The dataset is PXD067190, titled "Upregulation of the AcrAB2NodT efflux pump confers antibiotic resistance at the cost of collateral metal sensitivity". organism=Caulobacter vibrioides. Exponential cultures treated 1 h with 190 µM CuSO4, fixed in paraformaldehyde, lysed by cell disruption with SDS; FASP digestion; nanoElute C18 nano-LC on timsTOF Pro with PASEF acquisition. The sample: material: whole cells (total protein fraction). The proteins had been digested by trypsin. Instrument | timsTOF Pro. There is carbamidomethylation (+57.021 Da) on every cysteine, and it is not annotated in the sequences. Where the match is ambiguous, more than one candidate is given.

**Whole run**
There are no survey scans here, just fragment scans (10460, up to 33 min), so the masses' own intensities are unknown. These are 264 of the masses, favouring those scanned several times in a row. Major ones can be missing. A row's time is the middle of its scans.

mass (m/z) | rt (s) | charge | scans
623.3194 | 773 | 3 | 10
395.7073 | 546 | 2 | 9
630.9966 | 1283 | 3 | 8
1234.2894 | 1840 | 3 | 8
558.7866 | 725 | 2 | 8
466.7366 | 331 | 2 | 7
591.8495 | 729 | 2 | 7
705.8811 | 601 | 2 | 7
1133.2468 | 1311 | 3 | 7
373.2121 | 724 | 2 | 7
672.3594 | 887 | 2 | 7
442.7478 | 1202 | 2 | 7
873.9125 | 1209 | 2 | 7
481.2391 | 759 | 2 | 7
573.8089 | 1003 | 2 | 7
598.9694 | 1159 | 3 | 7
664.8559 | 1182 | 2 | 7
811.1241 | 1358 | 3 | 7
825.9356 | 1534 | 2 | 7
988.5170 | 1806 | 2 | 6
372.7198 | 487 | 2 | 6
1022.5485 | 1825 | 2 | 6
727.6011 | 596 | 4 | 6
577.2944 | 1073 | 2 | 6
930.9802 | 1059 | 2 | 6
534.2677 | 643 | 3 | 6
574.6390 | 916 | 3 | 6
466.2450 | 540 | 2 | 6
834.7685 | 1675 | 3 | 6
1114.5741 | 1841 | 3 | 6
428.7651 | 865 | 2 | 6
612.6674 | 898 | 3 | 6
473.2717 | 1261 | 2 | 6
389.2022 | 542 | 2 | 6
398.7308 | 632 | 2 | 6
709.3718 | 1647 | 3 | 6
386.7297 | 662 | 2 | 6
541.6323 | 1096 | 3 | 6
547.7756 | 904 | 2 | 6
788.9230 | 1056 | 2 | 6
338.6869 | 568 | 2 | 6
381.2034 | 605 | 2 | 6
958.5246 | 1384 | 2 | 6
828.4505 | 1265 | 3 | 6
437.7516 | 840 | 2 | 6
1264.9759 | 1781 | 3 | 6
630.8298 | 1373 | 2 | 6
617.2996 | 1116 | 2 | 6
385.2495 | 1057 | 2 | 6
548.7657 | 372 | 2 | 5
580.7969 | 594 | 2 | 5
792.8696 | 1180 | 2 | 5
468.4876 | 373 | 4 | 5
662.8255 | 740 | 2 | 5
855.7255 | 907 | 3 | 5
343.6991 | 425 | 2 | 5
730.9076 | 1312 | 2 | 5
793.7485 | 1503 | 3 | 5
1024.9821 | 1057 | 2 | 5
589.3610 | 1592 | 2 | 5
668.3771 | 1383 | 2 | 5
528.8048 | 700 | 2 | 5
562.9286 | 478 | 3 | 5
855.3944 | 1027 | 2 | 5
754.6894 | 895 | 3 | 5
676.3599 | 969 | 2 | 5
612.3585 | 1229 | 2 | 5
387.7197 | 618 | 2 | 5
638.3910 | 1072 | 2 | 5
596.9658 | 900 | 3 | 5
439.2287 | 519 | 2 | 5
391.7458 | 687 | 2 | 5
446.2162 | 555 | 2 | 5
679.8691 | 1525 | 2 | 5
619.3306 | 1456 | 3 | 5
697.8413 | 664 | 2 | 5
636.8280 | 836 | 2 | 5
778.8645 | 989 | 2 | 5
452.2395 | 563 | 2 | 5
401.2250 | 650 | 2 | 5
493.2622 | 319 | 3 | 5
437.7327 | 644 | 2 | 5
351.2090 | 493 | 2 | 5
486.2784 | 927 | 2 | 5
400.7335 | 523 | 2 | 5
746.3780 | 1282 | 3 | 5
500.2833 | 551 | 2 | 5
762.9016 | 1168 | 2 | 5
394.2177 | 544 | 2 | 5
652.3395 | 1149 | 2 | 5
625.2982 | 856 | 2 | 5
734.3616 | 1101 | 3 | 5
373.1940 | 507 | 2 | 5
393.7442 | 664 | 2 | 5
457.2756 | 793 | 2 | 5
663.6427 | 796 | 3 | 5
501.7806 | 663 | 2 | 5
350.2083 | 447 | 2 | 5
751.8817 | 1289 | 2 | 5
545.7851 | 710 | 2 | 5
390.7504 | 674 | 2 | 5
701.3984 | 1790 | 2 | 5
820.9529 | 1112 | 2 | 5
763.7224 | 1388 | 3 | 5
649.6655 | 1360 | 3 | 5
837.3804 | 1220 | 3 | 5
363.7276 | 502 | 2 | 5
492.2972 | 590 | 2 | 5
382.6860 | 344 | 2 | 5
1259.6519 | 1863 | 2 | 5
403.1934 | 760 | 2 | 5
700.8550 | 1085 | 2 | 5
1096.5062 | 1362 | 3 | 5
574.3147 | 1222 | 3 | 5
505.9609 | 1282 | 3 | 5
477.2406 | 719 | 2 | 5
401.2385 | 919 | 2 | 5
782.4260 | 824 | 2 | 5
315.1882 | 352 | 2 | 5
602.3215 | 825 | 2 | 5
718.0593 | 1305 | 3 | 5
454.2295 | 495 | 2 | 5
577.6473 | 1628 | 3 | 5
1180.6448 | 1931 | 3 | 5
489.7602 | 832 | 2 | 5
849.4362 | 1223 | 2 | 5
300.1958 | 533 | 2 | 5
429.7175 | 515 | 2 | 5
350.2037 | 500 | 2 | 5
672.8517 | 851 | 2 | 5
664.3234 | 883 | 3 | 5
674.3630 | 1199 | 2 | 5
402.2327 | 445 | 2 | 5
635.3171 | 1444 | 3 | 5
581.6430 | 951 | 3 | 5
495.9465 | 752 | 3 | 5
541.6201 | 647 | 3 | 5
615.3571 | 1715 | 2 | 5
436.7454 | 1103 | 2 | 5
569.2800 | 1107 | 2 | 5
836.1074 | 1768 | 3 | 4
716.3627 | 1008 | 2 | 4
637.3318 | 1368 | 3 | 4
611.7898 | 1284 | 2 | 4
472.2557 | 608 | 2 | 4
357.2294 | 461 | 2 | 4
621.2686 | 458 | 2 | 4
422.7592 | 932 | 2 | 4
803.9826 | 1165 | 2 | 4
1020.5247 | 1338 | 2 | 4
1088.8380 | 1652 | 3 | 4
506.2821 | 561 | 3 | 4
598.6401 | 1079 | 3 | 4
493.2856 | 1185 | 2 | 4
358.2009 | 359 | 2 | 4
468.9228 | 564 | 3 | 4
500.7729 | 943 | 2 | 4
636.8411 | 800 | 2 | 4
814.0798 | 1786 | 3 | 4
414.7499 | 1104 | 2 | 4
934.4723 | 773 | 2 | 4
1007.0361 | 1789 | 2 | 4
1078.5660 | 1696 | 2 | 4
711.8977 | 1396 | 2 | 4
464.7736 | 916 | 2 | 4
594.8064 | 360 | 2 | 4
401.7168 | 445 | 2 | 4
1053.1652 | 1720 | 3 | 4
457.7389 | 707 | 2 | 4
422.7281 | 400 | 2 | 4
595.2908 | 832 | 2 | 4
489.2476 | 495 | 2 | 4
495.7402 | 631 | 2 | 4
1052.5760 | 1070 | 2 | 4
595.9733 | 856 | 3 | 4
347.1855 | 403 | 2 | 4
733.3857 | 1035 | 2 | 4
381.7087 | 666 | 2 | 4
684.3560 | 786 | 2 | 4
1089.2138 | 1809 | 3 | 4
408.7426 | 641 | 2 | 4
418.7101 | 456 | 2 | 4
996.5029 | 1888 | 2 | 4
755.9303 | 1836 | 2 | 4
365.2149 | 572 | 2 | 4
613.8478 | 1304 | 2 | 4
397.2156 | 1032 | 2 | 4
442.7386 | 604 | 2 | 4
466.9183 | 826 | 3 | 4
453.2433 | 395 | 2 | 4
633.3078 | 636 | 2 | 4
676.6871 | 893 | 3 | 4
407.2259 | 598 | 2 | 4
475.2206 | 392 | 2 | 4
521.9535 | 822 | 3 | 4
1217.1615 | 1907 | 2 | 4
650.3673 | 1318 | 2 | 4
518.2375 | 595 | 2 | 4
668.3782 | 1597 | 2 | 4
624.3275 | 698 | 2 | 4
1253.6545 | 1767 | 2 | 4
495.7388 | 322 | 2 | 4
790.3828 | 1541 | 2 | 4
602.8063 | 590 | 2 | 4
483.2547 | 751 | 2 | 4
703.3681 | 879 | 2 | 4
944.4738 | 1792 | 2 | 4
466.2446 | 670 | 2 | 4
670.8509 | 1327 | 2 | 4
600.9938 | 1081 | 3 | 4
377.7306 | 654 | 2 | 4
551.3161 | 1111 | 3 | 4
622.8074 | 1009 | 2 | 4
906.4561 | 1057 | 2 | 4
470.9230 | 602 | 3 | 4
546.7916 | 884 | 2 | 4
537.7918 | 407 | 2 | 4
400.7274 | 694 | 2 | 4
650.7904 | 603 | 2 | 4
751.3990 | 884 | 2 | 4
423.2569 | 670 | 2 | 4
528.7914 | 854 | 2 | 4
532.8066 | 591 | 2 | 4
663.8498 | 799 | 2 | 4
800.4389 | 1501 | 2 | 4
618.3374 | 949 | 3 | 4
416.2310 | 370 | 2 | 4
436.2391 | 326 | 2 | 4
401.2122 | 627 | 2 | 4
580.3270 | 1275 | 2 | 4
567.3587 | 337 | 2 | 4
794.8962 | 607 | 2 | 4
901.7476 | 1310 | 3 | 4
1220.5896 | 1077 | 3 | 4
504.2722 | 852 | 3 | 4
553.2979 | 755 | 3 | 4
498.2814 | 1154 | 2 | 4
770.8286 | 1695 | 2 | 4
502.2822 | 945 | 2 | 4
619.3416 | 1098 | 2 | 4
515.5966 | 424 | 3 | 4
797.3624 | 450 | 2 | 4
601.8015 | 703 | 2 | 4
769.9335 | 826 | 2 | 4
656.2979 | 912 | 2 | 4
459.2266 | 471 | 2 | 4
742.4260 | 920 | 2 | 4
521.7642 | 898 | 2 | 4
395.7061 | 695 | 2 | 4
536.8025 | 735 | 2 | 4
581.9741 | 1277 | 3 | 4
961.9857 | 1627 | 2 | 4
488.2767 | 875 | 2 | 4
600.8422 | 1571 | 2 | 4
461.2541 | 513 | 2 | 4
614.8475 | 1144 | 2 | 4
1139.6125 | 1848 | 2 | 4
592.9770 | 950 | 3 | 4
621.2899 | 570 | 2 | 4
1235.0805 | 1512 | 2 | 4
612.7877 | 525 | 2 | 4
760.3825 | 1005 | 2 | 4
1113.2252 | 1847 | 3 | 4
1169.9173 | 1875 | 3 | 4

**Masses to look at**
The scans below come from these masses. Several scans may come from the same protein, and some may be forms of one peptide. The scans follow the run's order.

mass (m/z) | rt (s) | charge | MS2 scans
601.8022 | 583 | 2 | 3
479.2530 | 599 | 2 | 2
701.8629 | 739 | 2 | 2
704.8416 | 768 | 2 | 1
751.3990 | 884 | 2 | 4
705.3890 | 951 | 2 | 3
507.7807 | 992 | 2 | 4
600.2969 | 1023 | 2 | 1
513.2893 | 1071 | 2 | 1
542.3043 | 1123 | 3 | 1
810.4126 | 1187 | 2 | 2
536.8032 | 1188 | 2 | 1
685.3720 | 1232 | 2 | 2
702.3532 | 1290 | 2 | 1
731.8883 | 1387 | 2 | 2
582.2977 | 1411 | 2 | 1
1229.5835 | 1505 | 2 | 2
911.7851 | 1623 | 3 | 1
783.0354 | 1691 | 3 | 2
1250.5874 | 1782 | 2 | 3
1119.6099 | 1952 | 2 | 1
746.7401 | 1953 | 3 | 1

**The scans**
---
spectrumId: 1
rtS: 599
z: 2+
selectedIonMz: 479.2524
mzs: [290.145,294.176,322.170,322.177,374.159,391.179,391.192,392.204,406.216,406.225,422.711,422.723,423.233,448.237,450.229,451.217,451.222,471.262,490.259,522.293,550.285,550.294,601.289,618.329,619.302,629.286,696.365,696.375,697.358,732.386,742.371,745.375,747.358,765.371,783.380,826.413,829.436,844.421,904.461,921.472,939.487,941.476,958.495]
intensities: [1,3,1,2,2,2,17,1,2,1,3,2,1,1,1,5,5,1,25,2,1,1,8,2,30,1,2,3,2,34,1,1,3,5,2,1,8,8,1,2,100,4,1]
Proposed peptide: QPLEVTDR
ID confidence: 99%
Protein: Small ribosomal subunit protein uS9 (rpsI, Q9A8H6)
Fragment assignments: y2 290.145, b3-NH3 322.177, y3 391.192, y7-H2O++ 406.216, b4-H2O 450.229, b4-NH3 451.217, y4 490.259, b5-NH3 550.285, y5-H2O 601.289, y5 619.302, y6 732.386, b7-H2O 765.371, b7 783.380, y7 829.436

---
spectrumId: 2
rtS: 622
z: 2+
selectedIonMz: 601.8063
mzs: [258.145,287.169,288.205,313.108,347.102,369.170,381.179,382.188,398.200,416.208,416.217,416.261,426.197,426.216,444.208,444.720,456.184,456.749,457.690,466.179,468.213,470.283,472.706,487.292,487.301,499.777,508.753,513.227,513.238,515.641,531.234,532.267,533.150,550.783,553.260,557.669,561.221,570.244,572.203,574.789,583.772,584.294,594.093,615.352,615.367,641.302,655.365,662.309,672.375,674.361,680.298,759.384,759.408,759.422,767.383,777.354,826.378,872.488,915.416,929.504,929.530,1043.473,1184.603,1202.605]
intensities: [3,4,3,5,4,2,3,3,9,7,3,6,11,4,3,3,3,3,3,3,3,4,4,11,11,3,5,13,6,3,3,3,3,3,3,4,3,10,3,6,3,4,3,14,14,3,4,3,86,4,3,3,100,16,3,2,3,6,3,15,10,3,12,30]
Proposed peptide: EGSGLSGQAGAIR
ID confidence: 99%
Protein: Small ribosomal subunit protein uS9 (rpsI, Q9A8H6)
Fragment assignments: internal-SGL 258.145, y2 288.205, b4-H2O 313.108, y4 416.261, b5-H2O 426.197, b5 444.208, y10-NH3++ 456.749, y5 487.301, y11-H2O++ 499.777, b6-H2O 513.227, b6 531.234, b7-H2O 570.244, y6 615.352, y7-NH3 655.365, y7 672.375, y8 759.408, b10-H2O 826.378, y9 872.488, b11 915.416, y10 929.504, prec 1202.605

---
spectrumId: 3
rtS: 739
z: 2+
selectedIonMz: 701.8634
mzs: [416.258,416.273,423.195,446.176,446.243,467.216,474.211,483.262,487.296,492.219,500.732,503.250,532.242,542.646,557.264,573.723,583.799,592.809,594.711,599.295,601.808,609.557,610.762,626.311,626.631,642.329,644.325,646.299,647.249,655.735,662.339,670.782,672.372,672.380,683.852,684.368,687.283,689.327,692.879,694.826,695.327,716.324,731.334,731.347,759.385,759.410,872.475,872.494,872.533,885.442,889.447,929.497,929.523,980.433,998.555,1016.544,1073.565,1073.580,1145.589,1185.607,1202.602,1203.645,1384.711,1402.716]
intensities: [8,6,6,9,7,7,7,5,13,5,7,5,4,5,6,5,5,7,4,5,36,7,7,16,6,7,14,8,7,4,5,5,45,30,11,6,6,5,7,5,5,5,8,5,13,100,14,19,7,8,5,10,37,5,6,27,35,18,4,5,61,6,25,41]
Relative to scan 2, the neutral mass is about 200.11 Da heavier. The peaks in common include scan 2's y4, y5, y7, y8, y9 and y10. Moved by the same mass: that scan's b5 to 644.325 (b7 here), b6 to 731.347 (b8 here).
Proposed peptide: TVEGSGLSGQAGAIR
ID confidence: 99%
Protein: Small ribosomal subunit protein uS9 (rpsI, Q9A8H6)
Fragment assignments: y4 416.258, b5 474.211, y5 487.296, y13-H2O++ 592.809, y13++ 601.808, b7-H2O 626.311, y14-H2O++ 642.329, b7 644.325, y7 672.380, b8 731.347, y8 759.410, y9 872.494, y10 929.523, y11-H2O 998.555, y11 1016.544, y12 1073.565, y13-NH3 1185.607, y13 1202.602, prec 1402.716

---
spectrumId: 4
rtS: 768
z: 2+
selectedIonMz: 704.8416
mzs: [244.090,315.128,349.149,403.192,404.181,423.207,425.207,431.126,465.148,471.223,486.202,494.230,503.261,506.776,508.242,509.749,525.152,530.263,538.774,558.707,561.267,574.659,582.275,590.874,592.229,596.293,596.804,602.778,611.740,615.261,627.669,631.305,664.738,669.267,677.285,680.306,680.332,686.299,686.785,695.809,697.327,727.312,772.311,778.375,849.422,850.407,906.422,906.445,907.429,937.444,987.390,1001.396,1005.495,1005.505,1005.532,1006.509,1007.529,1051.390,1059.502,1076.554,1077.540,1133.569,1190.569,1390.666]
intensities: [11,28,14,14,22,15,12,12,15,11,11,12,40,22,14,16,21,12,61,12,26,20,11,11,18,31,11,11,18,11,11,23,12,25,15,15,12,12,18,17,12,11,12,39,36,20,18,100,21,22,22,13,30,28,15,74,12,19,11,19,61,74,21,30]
Proposed peptide: EAGVHANVAGVAGGEA
ID confidence: 98%
Protein: Phosphoribosylformylglycinamidine synthase subunit PurL (purL, Q9A5F0)
Fragment assignments: y4-H2O 315.128, y5 404.181, b9++ 425.207, b5 494.230, b11++ 503.261, b12-NH3++ 530.263, b12++ 538.774, y14-NH3++ 596.293, y8 631.305, b8 778.375, b9 849.422, b10 906.445, b11 1005.505, b12-NH3 1059.502, b12 1076.554, b13 1133.569, b14 1190.569

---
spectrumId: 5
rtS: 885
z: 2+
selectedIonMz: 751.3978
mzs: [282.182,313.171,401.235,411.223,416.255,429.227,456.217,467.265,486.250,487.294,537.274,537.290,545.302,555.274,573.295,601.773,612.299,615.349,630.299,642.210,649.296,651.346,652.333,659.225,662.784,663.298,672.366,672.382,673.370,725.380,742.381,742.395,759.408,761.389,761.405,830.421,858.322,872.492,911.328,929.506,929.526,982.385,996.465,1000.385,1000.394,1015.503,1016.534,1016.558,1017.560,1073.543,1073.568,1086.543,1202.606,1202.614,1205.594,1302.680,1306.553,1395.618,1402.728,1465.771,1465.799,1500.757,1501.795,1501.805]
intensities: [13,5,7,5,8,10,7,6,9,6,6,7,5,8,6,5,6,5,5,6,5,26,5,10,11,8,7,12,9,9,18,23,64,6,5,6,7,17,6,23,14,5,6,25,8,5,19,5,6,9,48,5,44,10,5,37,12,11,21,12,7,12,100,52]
Against scan 3, the neutral mass is about 99.07 Da heavier. Shared peaks include that scan's y5, y7, y8, y9, y10, y11, y12 and y13. Moved by the same mass, divided by the ion's charge: scan 3's b5 to 573.295 (b6 here), b8 to 830.421 (b9 here), y13++ to 651.346 (y14++ here).
Proposed peptide: VTVEGSGLSGQAGAIR
ID confidence: 99%
Protein: Small ribosomal subunit protein uS9 (rpsI, Q9A8H6)
Fragment assignments: b3-H2O 282.182, b4-H2O 411.223, y4 416.255, b4 429.227, b5 486.250, y5 487.294, y12++ 537.290, b6-H2O 555.274, b6 573.295, b7-H2O 612.299, y6 615.349, b7 630.299, y14++ 651.346, y7 672.382, b8-H2O 725.380, y8-NH3 742.381, prec-H2O++ 742.395, y8 759.408, b9 830.421, y9 872.492, y10 929.526, b11 1015.503, y11 1016.558, y11 isotope 1017.560, y12 1073.568, b12 1086.543, y13 1202.614, y15 1402.728, prec 1501.795

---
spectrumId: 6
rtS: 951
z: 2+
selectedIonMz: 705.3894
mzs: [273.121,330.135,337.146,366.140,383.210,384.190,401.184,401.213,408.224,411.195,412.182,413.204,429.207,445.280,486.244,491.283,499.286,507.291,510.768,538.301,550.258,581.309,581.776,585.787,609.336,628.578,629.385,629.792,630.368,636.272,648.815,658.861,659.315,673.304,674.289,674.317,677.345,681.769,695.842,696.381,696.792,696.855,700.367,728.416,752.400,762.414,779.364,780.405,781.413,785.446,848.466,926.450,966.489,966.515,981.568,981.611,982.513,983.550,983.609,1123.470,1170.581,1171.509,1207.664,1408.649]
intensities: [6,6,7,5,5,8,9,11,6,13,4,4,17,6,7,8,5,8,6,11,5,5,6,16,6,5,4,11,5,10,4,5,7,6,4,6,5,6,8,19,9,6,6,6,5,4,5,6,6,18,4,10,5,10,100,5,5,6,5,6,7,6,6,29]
Proposed peptide: SGQGVPVGVGQPSLK
ID confidence: 99%
Protein: Metalloprotease TldD (B7Z12_00460, A0A258DEJ4)
Fragment assignments: b3 273.121, b4 330.135, a5 401.213, b5-H2O 411.195, b5-NH3 412.182, b5 429.207, y10++ 491.283, prec-H2O++ 696.381, y7 728.416, b9 781.413, y8 785.446, b11 966.489, y10 981.568

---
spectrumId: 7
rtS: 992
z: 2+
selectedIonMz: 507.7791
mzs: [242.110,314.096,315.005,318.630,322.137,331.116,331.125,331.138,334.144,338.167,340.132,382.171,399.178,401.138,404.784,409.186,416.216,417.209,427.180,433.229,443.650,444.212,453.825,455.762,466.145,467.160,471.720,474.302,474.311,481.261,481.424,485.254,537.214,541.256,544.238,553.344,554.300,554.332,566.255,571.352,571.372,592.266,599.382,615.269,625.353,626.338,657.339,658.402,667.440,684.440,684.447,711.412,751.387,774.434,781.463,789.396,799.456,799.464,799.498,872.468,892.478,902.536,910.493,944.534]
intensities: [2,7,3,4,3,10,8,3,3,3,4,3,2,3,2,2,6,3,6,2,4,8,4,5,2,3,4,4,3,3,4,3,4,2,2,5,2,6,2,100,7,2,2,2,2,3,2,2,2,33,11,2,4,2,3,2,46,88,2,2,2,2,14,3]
Proposed peptide: SQDLPSIVR
ID confidence: 99%
Protein: Bifunctional protein FolD (folD, Q9A8Y0)
Fragment assignments: b3-NH3 314.096, b3 331.125, a4 416.216, b4-NH3 427.180, b4 444.212, y8-NH3++ 455.762, y4 474.302, b5 541.256, y5-H2O 553.344, y5-NH3 554.332, y5 571.352, y6 684.440, y7-H2O 781.463, y7 799.464, y8-NH3 910.493

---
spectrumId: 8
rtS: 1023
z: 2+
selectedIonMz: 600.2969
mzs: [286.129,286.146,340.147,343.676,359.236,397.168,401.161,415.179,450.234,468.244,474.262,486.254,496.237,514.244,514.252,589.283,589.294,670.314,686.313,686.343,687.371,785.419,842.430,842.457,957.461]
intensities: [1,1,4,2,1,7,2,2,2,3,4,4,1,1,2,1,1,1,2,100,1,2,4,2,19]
Proposed peptide: EIDGVPDDIAR
ID confidence: 99%
Protein: Large ribosomal subunit protein uL16 (rplP, Q9A8U6)
Fragment assignments: y5-H2O++ 286.146, b3-H2O 340.147, y6++ 343.676, y3 359.236, b4-H2O 397.168, b4 415.179, y4 474.262, a5 486.254, b5-H2O 496.237, b5 514.252, y5 589.294, y6 686.343, y7 785.419, y8 842.430, y9 957.461

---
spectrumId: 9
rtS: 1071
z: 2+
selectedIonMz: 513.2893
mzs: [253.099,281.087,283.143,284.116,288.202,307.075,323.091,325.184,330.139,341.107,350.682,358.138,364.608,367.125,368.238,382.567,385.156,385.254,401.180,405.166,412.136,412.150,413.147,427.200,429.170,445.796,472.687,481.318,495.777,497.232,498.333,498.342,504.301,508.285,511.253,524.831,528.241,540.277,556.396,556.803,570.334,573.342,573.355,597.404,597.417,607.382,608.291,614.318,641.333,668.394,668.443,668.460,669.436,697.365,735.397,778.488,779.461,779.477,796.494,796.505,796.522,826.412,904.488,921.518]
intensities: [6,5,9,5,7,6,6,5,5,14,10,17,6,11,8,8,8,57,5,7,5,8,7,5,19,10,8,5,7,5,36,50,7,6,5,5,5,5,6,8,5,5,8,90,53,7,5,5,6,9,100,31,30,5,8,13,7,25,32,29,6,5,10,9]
Proposed peptide: DNQAVLPLR
ID confidence: 99%
Protein: DNA gyrase subunit B (gyrB, P0CAX1)
Fragment assignments: y2 288.202, a3 330.139, b3-NH3 341.107, b3 358.138, y3 385.254, a4 401.180, b4-NH3 412.150, b4 429.170, y4-NH3 481.318, y4 498.342, b5 528.241, y5 597.404, b6 641.333, y6 668.443, y7-NH3 779.477, y7 796.505

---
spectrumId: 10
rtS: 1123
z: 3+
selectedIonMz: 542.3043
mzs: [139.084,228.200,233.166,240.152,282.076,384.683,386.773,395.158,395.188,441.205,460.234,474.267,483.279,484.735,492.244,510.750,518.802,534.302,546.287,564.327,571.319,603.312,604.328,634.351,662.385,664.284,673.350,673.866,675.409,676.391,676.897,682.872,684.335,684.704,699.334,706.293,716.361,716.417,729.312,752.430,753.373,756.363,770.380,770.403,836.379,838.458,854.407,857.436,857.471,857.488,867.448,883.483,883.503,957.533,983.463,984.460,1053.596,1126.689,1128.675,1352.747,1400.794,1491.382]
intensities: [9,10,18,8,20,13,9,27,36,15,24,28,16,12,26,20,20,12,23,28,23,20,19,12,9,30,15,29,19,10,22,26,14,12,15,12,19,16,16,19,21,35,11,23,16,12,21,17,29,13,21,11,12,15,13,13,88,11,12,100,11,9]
Proposed peptide: IFPDVPVTGKPAEVR
ID confidence: 90%
Protein: Large ribosomal subunit protein uL16 (rplP, Q9A8U6)
Fragment assignments: a2 233.166, y4 474.267, b10-H2O++ 518.802, y5 571.319, y12++ 634.351, y13-H2O++ 673.866, y13++ 682.872, y8 857.488, y10 1053.596

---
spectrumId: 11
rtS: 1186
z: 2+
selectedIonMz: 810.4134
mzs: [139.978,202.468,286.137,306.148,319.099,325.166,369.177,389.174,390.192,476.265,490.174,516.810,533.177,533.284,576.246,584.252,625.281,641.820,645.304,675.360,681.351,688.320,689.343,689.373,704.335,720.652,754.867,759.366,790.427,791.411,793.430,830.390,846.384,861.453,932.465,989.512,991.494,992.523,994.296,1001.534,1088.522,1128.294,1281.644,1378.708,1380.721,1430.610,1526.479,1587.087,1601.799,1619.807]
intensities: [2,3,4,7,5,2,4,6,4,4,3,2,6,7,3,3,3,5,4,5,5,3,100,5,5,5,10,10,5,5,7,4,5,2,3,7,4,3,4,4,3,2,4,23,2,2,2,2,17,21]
Proposed peptide: IEPYQGAATGVGGIMR
ID confidence: 99%
Protein: Phosphoribosylformylglycinamidine synthase subunit PurL (purL, Q9A5F0)
Fragment assignments: y4 476.265, y5 533.284, b6 688.320, y14++ 689.343, y7 689.373, b7 759.366, y8 790.427, b8 830.390, y9 861.453, y11 989.512, prec 1619.807

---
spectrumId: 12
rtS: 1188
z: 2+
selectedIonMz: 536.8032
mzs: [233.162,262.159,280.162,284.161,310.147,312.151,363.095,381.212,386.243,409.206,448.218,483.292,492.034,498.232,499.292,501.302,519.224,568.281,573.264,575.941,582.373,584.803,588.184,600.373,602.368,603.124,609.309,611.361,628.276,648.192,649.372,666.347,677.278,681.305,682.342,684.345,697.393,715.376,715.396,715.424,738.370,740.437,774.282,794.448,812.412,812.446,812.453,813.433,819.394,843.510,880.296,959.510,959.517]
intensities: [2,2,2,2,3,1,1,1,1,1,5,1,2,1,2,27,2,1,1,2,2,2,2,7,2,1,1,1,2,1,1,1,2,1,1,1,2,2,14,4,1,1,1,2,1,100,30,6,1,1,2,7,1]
Proposed peptide: IFPDVPVTGK
ID confidence: 99%
Protein: Large ribosomal subunit protein uL16 (rplP, Q9A8U6)
Fragment assignments: a2 233.162, internal-PDVP 409.206, y5-H2O 483.292, y5 501.302, y6 600.373, y7-H2O 697.393, y7 715.396, y8 812.453, y9 959.517

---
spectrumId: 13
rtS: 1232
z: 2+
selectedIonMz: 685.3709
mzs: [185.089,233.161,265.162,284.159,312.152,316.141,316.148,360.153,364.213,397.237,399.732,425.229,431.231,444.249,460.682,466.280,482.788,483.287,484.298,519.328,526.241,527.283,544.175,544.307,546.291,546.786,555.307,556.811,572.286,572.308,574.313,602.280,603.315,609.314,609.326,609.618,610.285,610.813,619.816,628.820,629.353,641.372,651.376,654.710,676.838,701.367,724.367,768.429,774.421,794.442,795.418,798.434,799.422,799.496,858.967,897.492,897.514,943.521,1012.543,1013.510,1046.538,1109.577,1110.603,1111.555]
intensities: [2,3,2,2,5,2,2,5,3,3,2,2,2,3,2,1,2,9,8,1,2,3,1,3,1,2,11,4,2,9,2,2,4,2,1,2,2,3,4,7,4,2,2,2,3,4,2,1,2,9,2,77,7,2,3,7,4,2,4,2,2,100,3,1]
Against scan 12, this peptide measures about 297.14 Da heavier. Shifted by that mass: that scan's y5 to 798.434 (y8 here), y6 to 897.514 (y9 here), y7 to 1012.543 (y10 here), y8 to 1109.577 (y11 here).
Proposed peptide: IFPDVPVTGKPAE
ID confidence: 99%
Protein: Large ribosomal subunit protein uL16 (rplP, Q9A8U6)
Fragment assignments: a2 233.161, y3 316.148, internal-FPD 360.153, y4 444.249, y11-H2O++ 546.291, y11-NH3++ 546.786, b5 572.308, internal-PDVPVT 609.326, y12-H2O++ 619.816, y12++ 628.820, b7 768.429, y8 798.434, y9 897.514, y10 1012.543, y11 1109.577

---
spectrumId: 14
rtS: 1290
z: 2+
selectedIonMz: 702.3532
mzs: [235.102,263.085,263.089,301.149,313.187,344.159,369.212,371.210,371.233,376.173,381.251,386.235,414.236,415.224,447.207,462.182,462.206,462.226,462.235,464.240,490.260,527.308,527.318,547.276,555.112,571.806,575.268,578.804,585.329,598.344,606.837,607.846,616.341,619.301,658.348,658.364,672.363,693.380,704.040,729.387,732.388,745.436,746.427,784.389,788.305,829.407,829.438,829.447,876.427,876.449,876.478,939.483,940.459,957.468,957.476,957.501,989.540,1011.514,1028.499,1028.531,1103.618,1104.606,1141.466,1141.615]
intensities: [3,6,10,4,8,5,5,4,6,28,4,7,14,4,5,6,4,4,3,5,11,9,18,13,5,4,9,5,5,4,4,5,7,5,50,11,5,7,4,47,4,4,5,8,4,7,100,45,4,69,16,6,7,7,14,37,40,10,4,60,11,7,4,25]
Relative to scan 1, this peptide measures about 446.20 Da heavier. Shared peaks include scan 1's y4, y5, y6 and y7.
Proposed peptide: MMIAQPLEVTDR
ID confidence: 99%
Protein: Small ribosomal subunit protein uS9 (rpsI, Q9A8H6)
Fragment assignments: b2 263.089, internal-IAQ 313.187, b3 376.173, y7++ 415.224, b4 447.207, y4 490.260, b5 575.268, y5 619.301, y6 732.388, y7 829.438, y8-H2O 939.483, y8-NH3 940.459, y8 957.501, y9-NH3 1011.514, y9 1028.531, y10 1141.615

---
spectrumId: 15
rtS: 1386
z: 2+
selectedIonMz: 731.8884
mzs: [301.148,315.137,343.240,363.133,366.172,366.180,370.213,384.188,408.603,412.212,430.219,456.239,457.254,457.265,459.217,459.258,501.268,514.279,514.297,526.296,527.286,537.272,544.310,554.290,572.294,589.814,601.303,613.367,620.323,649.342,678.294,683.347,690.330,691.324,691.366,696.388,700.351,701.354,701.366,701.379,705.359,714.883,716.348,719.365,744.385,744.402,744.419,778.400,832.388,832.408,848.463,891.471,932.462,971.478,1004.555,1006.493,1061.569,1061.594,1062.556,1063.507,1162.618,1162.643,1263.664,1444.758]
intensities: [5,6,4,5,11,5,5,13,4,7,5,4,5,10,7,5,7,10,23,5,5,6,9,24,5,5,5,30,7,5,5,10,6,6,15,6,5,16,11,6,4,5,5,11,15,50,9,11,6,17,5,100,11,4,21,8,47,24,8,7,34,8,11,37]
Proposed peptide: AAGTTGLFMVGGGVPK
ID confidence: 99%
Protein: Deoxyhypusine synthase-like protein (CC_0359, Q9AB72)
Fragment assignments: b4 301.148, b5-H2O 384.188, y5 457.265, b6 459.217, y6 514.297, b7-H2O 554.290, b7 572.294, y7 613.367, b8-H2O 701.366, b8 719.365, y8 744.402, b9-H2O 832.408, y9 891.471, y10 1004.555, b11 1006.493, y11 1061.569, b12 1063.507, y12 1162.618, y13 1263.664

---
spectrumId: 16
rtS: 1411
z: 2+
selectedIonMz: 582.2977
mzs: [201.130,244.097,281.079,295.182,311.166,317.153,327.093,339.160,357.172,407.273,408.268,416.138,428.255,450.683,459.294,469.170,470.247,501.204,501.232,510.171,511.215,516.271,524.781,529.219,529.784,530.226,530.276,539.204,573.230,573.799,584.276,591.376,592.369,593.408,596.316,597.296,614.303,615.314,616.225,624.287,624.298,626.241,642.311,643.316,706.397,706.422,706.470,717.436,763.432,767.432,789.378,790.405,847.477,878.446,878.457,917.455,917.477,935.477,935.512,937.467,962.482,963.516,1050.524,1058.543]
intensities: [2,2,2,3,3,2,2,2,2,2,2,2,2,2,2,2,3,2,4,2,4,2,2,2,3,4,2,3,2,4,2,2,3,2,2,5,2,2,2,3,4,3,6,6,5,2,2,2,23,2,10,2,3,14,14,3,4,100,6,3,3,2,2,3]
Proposed peptide: DIGDGDAIIFK
ID confidence: 99%
Protein: Phosphoribosylformylglycinamidine synthase subunit PurL (purL, Q9A5F0)
Fragment assignments: internal-GDAI 357.172, y3 407.273, y10-NH3++ 516.271, y10++ 524.781, prec-NH3++ 573.799, y5 591.376, b7-H2O 626.241, y6 706.422, y7 763.432, y8 878.457, y9-H2O 917.477, y9 935.477

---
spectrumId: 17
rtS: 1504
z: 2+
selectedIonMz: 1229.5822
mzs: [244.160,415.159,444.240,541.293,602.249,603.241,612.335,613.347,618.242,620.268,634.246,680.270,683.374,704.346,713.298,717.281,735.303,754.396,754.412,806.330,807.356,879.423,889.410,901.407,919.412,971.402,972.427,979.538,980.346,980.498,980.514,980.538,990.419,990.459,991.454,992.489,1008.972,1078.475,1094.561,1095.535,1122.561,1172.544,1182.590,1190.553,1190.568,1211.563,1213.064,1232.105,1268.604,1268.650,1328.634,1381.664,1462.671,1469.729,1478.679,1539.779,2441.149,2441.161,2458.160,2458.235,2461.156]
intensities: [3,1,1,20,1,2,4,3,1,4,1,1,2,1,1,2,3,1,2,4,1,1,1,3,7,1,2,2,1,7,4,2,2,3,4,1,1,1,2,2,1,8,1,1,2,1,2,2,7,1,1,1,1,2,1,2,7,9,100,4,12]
Proposed peptide: TDAQGFDALASLSSNPEAAAPAEPK
ID confidence: 99%
Protein: Small ribosomal subunit protein uS9 (rpsI, Q9A8H6)
Fragment assignments: y4 444.240, y5 541.293, b6-H2O 602.249, b6-NH3 603.241, y6 612.335, b6 620.268, y7 683.374, b7-H2O 717.281, b7 735.303, y8 754.412, b8 806.330, b9-H2O 901.407, b9 919.412, b10-H2O 972.427, y10 980.498, b10 990.459, b10 isotope 991.454, y11 1094.561, b12-H2O 1172.544, b12 1190.568, y13 1268.604, b15 1478.679, y16 1539.779, prec 2458.160

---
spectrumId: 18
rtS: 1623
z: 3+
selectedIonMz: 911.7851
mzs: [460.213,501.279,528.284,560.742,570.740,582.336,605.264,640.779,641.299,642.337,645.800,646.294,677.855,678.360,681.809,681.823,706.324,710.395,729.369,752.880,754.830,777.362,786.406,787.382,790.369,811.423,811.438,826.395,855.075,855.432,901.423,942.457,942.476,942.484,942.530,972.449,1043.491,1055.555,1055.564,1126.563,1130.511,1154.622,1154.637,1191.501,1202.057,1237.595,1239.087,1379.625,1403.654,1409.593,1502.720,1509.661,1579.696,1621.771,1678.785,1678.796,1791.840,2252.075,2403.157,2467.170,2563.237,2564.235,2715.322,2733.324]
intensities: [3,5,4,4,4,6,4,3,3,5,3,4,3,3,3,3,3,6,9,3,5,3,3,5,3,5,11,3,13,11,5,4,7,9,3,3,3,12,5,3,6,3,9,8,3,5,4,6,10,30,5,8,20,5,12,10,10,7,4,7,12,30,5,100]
Proposed peptide: GIPVDMHEGEGVSAAEVIMTQLHAGGK
ID confidence: 90%
Protein: DNA gyrase subunit B (gyrB, P0CAX1)
Fragment assignments: y10++ 528.284, y6 582.336, y12++ 642.337, b13-H2O++ 645.800, y13++ 677.855, y13++ isotope 678.360, y7 710.395, b16++ 790.369, y8 811.438, y25+++ 855.075, y9 942.484, y10 1055.564, y22++ 1126.563, y11 1154.637, b14 1379.625, b16 1579.696, b17 1678.785, b18 1791.840, y22 2252.075, y25 2563.237, y25 isotope 2564.235, prec 2733.324

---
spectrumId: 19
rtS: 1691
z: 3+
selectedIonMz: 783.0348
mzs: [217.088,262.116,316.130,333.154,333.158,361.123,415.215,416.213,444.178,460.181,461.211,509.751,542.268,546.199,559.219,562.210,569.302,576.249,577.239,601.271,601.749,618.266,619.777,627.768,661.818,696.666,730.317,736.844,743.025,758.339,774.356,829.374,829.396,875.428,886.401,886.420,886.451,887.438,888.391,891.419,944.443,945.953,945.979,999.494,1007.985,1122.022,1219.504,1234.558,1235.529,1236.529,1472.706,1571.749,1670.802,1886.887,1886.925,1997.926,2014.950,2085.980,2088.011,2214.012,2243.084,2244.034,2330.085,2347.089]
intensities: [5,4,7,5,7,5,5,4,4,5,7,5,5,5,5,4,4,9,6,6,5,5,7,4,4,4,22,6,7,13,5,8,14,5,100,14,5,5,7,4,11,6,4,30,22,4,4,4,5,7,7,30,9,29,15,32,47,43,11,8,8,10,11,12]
Proposed peptide: NFAQDTVVCAEILGVEADMHK
ID confidence: 99%
Protein: Deoxyhypusine synthase-like protein (CC_0359, Q9AB72)
Fragment assignments: b2 262.116, b3-NH3 316.130, b3 333.158, y3 415.215, internal-VCAE 460.181, b4 461.211, b5-NH3 559.219, b5 576.249, y5 601.271, y6 730.317, y13++ 736.844, b7-H2O 758.339, y7 829.396, b8 875.428, y8 886.401, y16++ 886.451, y9 999.494, y18++ 1007.985, b11 1235.529, b11 isotope 1236.529, y13 1472.706, y14 1571.749, y15 1670.802, y17 1886.887, y18-NH3 1997.926, y18 2014.950, y19 2085.980, prec 2347.089

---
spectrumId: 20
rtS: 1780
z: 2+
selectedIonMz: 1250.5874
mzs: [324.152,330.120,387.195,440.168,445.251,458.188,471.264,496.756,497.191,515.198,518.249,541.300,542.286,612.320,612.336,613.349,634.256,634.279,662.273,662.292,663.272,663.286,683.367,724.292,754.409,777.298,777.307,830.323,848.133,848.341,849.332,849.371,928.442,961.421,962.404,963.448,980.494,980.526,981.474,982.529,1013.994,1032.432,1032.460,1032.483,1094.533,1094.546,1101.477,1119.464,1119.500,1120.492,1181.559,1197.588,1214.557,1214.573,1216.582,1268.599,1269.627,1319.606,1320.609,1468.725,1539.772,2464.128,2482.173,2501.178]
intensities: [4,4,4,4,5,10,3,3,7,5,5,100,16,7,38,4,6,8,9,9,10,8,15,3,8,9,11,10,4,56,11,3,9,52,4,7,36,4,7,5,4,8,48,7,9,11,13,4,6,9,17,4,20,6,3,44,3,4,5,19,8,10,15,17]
Relative to scan 17, the neutral mass is about 42.01 Da heavier. Recurring here: scan 17's y5, y6, y7, y8, y10, y11, y13 and y16. Moved by the same mass: scan 17's b6 to 662.273, b7 to 777.307, b8 to 848.341, b9 to 961.421, b10 to 1032.460.
Proposed peptide: [Acetyl]-TDAQGFDALASLSSNPEAAAPAEPK
ID confidence: 99%
Protein: Small ribosomal subunit protein uS9 (rpsI, Q9A8H6)
Fragment assignments: b4 458.188, b5-H2O 497.191, y5 541.300, y6 612.336, a6 634.279, b6 662.273, y7 683.367, y8 754.409, b7 777.307, b8-H2O 830.323, b8 848.341, b9 961.421, y10 980.494, b10 1032.460, y11 1094.546, b11-H2O 1101.477, b11 1119.500, y12 1181.559, b12-H2O 1214.573, y13 1268.599, b13 1319.606, b13 isotope 1320.609, y15 1468.725, y16 1539.772

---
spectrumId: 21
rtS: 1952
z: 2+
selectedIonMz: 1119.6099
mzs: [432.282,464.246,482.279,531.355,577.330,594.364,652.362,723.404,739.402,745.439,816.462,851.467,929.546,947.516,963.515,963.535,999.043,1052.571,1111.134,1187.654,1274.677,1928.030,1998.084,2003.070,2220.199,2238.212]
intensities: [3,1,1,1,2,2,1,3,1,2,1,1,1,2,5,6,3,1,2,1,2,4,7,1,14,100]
Proposed peptide: QIAPALEQLSEELADVVTIAK
ID confidence: 99%
Protein: Thioredoxin (B7Z12_02995, A0A258DD06)
Fragment assignments: y4 432.282, b5-NH3 464.246, y5 531.355, b6-NH3 577.330, b6 594.364, b7 723.404, y7 745.439, b8 851.467, b9-NH3 947.516, y18++ 963.535, y19++ 999.043, y11 1187.654, y12 1274.677, b19-H2O 2003.070, prec 2238.212

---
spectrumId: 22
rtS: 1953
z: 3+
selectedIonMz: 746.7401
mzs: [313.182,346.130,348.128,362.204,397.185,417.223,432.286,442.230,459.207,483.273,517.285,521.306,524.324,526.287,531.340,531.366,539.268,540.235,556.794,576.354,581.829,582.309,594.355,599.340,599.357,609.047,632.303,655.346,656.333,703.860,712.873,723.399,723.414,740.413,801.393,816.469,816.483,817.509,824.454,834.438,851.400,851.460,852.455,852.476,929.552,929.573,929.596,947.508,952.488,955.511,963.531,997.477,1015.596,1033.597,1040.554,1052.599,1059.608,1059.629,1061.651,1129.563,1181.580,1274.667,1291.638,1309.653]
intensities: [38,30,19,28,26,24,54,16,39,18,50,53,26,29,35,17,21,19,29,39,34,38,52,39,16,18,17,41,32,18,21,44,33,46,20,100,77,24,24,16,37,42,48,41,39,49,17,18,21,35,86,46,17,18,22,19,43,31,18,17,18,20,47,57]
The same neutral mass as scan 21, at another charge and at about the same time. The peaks in common include scan 21's b6, b7, b8, y4, y12 and y18++.
Proposed peptide: QIAPALEQLSEELADVVTIAK
ID confidence: 90%
Protein: Thioredoxin (B7Z12_02995, A0A258DD06)
Fragment assignments: b3 313.182, y4 432.286, internal-ALEQ 442.230, internal-LSEE 459.207, y5 531.340, b6-H2O 576.354, b6 594.355, b7 723.399, y8 816.483, b8-NH3 834.438, b8 851.460, y9 929.573, b9-NH3 947.508, y18++ 963.531, y12 1274.667, b12-H2O 1291.638, b12 1309.653

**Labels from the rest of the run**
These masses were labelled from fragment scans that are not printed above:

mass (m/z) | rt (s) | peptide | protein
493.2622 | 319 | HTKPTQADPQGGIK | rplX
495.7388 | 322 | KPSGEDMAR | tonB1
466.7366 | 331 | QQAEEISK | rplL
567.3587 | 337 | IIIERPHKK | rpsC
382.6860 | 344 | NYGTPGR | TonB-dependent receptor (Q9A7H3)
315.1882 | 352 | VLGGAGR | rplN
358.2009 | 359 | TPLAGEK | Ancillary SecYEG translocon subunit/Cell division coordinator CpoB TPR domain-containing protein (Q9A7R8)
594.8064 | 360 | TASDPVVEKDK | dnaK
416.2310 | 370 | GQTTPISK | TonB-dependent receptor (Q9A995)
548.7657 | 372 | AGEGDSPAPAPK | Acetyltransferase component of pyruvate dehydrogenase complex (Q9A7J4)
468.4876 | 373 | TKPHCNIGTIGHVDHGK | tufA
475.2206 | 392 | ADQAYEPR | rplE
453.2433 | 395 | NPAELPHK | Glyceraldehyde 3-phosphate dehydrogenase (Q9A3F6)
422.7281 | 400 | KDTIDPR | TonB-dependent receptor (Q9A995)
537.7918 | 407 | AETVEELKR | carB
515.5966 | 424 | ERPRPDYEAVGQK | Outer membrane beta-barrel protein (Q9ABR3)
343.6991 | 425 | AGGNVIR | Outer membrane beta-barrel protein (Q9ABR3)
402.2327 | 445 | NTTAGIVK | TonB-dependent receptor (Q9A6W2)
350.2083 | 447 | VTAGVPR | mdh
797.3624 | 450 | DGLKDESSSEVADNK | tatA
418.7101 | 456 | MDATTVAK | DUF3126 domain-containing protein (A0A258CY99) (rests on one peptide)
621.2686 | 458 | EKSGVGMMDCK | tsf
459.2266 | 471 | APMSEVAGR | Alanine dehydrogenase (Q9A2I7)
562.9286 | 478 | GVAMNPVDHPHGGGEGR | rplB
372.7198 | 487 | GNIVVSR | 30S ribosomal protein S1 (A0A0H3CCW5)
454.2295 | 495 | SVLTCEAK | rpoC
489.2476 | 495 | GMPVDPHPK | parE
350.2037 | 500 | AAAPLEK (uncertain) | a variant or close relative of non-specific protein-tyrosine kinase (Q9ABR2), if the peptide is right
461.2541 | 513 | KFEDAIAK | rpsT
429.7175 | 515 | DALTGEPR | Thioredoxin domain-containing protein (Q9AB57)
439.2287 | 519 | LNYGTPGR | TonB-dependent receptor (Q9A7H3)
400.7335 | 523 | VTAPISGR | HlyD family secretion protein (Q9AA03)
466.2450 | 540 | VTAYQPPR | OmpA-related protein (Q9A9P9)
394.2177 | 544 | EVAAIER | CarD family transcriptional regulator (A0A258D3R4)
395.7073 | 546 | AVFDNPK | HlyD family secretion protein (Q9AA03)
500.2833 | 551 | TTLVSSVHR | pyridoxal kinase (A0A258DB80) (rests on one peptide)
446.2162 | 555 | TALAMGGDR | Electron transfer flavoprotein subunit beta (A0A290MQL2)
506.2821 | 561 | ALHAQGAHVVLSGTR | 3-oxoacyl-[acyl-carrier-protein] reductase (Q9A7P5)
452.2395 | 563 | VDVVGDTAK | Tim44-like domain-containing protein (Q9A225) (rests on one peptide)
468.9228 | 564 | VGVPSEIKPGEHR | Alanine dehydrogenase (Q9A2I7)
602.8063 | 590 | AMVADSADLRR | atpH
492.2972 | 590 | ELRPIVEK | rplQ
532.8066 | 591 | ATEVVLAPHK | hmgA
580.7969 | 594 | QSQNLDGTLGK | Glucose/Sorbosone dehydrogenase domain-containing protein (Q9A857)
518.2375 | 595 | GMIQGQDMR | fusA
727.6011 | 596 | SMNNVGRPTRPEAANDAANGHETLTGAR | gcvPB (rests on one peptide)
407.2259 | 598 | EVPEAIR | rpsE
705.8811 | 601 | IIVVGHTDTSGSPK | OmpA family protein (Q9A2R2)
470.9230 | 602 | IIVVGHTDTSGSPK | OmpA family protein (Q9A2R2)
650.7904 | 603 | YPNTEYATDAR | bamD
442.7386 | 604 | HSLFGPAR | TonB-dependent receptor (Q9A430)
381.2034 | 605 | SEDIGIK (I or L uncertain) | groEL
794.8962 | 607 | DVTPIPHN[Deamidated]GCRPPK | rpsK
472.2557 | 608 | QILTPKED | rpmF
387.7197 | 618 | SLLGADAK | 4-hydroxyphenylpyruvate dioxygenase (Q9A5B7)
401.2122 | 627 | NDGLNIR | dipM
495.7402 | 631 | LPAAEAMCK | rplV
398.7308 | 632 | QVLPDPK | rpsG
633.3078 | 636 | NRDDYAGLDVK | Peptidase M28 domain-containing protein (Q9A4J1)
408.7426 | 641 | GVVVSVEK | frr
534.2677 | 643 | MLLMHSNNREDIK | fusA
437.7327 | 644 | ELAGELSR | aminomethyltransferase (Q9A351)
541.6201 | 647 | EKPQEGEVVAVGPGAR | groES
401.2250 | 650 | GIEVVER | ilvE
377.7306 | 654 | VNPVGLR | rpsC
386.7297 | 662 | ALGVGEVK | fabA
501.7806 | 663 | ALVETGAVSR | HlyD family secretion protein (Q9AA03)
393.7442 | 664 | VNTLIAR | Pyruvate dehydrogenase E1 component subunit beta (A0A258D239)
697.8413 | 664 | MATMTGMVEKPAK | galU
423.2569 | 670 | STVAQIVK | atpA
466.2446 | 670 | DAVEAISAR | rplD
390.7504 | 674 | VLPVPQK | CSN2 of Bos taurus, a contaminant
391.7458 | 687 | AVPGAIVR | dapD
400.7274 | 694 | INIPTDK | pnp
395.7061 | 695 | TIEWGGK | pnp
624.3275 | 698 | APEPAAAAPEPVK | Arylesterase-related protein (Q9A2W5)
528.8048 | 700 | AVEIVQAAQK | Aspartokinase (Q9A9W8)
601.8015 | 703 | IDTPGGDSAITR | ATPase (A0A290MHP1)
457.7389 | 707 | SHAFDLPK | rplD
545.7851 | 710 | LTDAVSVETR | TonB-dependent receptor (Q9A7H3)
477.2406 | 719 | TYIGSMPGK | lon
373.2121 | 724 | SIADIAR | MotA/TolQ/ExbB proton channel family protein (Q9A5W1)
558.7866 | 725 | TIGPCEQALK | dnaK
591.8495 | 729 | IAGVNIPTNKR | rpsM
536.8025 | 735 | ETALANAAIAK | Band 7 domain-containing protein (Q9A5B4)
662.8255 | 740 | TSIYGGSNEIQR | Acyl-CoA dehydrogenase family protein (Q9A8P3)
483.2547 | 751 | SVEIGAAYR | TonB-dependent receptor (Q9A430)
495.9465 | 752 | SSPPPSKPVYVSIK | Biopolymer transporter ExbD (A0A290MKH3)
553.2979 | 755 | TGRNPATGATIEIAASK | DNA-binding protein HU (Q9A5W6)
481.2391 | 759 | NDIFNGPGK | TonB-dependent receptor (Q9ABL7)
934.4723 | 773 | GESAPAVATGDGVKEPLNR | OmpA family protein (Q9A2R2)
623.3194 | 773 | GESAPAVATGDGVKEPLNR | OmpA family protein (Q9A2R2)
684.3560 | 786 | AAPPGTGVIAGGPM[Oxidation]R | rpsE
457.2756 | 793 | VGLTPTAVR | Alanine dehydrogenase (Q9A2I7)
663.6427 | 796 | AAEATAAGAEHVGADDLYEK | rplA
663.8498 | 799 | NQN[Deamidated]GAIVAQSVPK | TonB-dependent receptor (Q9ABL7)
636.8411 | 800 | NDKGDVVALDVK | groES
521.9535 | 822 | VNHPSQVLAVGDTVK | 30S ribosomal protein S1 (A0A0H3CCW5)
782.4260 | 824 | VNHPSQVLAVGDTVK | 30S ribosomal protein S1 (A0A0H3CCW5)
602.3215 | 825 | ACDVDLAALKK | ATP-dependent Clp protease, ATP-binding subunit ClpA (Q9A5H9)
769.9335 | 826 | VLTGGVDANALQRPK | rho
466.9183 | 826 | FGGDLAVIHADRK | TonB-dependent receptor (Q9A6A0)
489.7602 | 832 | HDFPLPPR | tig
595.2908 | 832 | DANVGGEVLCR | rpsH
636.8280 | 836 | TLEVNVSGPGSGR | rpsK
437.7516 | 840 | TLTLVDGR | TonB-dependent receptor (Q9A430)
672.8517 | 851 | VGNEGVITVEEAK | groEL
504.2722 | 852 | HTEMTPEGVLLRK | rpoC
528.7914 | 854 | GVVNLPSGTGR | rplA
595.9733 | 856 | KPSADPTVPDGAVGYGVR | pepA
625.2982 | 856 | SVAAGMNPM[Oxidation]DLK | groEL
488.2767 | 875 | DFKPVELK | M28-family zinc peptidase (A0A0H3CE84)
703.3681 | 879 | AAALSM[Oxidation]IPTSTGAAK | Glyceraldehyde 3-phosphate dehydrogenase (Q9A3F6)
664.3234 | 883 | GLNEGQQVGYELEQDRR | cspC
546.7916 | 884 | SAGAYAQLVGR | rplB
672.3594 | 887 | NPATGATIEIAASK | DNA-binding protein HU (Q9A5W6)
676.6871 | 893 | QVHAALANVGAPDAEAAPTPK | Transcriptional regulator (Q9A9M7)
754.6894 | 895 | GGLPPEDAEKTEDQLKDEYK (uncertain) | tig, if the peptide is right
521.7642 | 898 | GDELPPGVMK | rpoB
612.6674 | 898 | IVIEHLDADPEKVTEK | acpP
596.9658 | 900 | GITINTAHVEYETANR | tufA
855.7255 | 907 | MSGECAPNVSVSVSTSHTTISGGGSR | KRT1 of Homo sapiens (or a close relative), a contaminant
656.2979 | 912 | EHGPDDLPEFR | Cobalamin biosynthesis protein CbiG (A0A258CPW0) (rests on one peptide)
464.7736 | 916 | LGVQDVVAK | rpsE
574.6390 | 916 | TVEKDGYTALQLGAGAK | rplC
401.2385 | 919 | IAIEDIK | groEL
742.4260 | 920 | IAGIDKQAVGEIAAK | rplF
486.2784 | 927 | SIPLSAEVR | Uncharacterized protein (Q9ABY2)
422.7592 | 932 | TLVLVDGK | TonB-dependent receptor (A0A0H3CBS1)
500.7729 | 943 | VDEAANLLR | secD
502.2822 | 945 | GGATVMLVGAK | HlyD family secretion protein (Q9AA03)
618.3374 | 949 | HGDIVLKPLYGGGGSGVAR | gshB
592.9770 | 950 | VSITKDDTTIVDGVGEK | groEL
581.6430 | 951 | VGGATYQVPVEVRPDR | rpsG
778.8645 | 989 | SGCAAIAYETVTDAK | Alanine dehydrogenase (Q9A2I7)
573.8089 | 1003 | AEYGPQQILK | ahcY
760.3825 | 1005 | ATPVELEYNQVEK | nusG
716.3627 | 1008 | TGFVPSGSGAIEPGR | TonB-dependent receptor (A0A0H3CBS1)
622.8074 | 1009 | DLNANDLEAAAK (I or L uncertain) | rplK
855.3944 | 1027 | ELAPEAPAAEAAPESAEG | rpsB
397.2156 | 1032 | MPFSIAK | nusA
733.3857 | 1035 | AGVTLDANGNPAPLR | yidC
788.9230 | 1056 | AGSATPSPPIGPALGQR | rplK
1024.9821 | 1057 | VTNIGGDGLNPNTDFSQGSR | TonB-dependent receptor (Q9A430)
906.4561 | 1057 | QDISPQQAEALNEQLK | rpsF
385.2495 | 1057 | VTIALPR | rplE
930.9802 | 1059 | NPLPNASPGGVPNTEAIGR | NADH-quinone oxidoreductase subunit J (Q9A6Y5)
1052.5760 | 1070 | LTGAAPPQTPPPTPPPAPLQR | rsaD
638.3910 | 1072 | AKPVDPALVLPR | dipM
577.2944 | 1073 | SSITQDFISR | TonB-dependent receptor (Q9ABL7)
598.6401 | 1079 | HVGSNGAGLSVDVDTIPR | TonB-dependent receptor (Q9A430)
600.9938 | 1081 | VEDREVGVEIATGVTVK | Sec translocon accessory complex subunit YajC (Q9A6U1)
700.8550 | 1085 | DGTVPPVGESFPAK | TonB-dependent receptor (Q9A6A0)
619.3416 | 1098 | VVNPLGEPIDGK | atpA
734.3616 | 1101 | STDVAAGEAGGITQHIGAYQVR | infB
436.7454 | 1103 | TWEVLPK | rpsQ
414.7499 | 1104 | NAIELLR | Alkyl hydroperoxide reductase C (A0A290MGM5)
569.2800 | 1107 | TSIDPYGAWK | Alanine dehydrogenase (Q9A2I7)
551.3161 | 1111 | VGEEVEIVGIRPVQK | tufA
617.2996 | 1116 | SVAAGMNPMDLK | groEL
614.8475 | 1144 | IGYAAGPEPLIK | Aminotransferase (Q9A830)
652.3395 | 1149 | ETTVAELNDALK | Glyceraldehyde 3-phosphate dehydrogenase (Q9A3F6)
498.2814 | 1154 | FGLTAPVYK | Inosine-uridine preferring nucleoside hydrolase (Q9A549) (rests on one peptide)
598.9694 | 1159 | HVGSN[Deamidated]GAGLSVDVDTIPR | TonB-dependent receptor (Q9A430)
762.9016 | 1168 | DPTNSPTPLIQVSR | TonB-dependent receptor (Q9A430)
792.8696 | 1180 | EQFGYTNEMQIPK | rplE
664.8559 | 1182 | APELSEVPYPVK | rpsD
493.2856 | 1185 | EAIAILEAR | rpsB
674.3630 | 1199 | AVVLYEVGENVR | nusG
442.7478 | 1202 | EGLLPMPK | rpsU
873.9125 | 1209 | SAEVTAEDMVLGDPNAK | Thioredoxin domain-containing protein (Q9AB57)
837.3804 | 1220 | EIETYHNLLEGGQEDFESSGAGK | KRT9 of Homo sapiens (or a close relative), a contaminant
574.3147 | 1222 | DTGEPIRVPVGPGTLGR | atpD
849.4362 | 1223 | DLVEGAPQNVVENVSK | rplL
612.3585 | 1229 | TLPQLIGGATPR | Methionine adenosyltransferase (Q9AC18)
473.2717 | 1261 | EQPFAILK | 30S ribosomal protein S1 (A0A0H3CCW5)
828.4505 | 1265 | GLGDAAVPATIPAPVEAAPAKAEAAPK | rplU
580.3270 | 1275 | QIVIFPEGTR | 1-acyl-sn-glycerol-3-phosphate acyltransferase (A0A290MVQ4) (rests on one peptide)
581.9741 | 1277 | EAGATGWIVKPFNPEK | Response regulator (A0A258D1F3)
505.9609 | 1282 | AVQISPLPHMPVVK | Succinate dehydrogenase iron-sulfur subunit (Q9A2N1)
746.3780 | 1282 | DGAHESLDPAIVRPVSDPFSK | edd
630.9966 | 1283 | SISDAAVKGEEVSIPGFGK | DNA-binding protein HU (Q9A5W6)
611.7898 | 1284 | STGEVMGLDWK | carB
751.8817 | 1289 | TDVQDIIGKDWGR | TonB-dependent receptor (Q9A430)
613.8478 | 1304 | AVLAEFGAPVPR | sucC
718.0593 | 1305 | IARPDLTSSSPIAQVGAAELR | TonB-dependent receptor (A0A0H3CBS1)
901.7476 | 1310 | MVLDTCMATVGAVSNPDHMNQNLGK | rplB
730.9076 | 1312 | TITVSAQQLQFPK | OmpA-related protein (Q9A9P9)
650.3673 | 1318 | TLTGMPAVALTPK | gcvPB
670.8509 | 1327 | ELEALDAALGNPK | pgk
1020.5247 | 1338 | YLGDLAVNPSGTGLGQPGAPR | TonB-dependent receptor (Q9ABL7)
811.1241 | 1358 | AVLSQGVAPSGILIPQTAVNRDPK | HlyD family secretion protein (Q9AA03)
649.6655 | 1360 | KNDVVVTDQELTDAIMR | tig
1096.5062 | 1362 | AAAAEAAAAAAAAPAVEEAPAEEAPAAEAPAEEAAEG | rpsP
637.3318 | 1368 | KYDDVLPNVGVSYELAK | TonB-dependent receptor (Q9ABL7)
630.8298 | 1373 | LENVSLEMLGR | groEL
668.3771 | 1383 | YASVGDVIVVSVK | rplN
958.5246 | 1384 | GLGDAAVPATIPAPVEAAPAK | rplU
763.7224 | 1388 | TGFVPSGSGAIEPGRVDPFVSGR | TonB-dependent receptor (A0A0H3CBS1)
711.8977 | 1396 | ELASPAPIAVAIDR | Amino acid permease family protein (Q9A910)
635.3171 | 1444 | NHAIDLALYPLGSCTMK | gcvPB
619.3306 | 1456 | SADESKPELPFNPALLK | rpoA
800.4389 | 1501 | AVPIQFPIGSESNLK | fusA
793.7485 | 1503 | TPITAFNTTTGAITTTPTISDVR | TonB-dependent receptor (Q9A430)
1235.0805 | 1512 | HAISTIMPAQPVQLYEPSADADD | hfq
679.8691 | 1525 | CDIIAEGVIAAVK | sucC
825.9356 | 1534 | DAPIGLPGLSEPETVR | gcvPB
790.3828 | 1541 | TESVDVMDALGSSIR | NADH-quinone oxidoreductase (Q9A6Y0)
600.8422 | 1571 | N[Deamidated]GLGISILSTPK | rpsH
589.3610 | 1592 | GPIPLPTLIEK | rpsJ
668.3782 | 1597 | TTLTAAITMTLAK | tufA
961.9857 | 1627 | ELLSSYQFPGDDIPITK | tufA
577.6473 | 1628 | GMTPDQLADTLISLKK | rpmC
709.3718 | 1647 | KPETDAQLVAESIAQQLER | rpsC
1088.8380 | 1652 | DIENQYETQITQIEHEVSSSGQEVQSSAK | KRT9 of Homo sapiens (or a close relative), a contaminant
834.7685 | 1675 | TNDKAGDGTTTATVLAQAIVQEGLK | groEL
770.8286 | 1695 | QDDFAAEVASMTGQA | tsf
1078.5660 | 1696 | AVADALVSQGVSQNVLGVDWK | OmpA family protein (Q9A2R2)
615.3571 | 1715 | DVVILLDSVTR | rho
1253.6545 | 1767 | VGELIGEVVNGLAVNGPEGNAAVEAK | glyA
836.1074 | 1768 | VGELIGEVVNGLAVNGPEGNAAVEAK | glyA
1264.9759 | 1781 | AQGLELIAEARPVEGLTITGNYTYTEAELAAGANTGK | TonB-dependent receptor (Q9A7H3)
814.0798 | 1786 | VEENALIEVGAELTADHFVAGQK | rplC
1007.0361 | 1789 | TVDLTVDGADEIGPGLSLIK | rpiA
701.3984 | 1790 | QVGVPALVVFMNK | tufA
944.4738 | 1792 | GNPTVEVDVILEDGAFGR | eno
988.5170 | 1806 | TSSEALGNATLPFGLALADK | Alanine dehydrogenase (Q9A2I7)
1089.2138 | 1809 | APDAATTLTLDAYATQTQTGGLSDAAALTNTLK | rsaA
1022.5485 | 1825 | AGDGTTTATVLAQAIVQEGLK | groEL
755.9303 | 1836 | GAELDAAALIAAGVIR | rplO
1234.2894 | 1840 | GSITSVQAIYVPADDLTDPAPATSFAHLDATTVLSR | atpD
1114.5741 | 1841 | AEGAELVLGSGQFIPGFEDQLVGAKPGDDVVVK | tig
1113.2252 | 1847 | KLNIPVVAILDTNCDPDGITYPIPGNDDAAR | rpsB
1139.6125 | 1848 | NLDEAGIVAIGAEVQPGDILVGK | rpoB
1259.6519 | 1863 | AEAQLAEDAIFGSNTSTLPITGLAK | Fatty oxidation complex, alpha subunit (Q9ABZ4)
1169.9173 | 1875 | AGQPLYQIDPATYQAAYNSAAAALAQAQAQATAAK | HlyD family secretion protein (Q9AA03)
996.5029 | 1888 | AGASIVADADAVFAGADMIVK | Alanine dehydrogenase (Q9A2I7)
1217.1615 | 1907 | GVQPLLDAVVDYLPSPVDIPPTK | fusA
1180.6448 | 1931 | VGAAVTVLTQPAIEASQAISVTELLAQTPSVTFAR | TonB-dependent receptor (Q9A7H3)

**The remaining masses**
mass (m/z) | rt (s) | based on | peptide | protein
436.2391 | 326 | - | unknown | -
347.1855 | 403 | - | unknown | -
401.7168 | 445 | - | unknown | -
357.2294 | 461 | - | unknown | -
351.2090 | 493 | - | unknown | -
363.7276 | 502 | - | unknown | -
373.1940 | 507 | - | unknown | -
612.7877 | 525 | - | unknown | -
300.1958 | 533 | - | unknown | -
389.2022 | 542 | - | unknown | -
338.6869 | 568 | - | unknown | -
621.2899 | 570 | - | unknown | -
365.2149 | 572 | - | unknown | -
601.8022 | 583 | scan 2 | EGSGLSGQAGAIR | rpsI
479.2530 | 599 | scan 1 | QPLEVTDR | rpsI
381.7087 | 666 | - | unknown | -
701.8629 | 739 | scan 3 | TVEGSGLSGQAGAIR | rpsI
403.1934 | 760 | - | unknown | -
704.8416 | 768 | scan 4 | EAGVHANVAGVAGGEA | purL
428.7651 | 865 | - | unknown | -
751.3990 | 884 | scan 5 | VTVEGSGLSGQAGAIR | rpsI
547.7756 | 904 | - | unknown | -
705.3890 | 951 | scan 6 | SGQGVPVGVGQPSLK | Metalloprotease TldD (A0A258DEJ4)
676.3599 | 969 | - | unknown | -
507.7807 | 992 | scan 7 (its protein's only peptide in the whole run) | SQDLPSIVR | folD (rests on one peptide)
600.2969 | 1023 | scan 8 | EIDGVPDDIAR | rplP
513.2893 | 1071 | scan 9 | DNQAVLPLR | gyrB
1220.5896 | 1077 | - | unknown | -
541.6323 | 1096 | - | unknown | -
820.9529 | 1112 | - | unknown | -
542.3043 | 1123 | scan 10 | IFPDVPVTGKPAEVR | rplP
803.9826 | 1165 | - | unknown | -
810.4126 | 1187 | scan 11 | IEPYQGAATGVGGIMR | purL
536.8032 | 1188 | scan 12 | IFPDVPVTGK | rplP
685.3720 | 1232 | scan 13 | IFPDVPVTGKPAE | rplP
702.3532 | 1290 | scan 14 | MMIAQPLEVTDR | rpsI
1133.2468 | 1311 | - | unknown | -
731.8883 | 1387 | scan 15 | AAGTTGLFMVGGGVPK | CC_0359
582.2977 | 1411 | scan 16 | DIGDGDAIIFK | purL
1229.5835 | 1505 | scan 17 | TDAQGFDALASLSSNPEAAAPAEPK | rpsI
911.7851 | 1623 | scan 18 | GIPVDMHEGEGVSAAEVIMTQLHAGGK | gyrB
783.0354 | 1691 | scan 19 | NFAQDTVVCAEILGVEADMHK | CC_0359
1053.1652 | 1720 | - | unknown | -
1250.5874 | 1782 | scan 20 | [Acetyl]-TDAQGFDALASLSSNPEAAAPAEPK | rpsI
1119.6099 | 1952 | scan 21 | QIAPALEQLSEELADVVTIAK | Thioredoxin (A0A258DD06)
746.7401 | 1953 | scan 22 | QIAPALEQLSEELADVVTIAK | Thioredoxin (A0A258DD06)

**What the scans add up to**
- Scans 1, 2, 3, 5, 14, 17 and 20: 6 peptides of Small ribosomal subunit protein uS9 (rpsI, Q9A8H6). These scans cover residues 2-26, 73-84 and 92-107 of its 157 residues.
- Scans 4, 11 and 16: 3 peptides of Phosphoribosylformylglycinamidine synthase subunit PurL (purL, Q9A5F0). These scans cover residues 84-94, 104-119 and 693-708 of its 739 residues.
- Scans 8, 10, 12 and 13: 4 peptides of Large ribosomal subunit protein uL16 (rplP, Q9A8U6). These scans cover residues 68-82 and 105-115 of its 143 residues.
- Scans 9 and 18: 2 peptides of DNA gyrase subunit B (gyrB, P0CAX1). These scans cover residues 82-108 and 456-464 of its 805 residues.
- Scans 15 and 19: 2 peptides of Deoxyhypusine synthase-like protein (CC_0359, Q9AB72). These scans cover residues 259-295 of its 367 residues.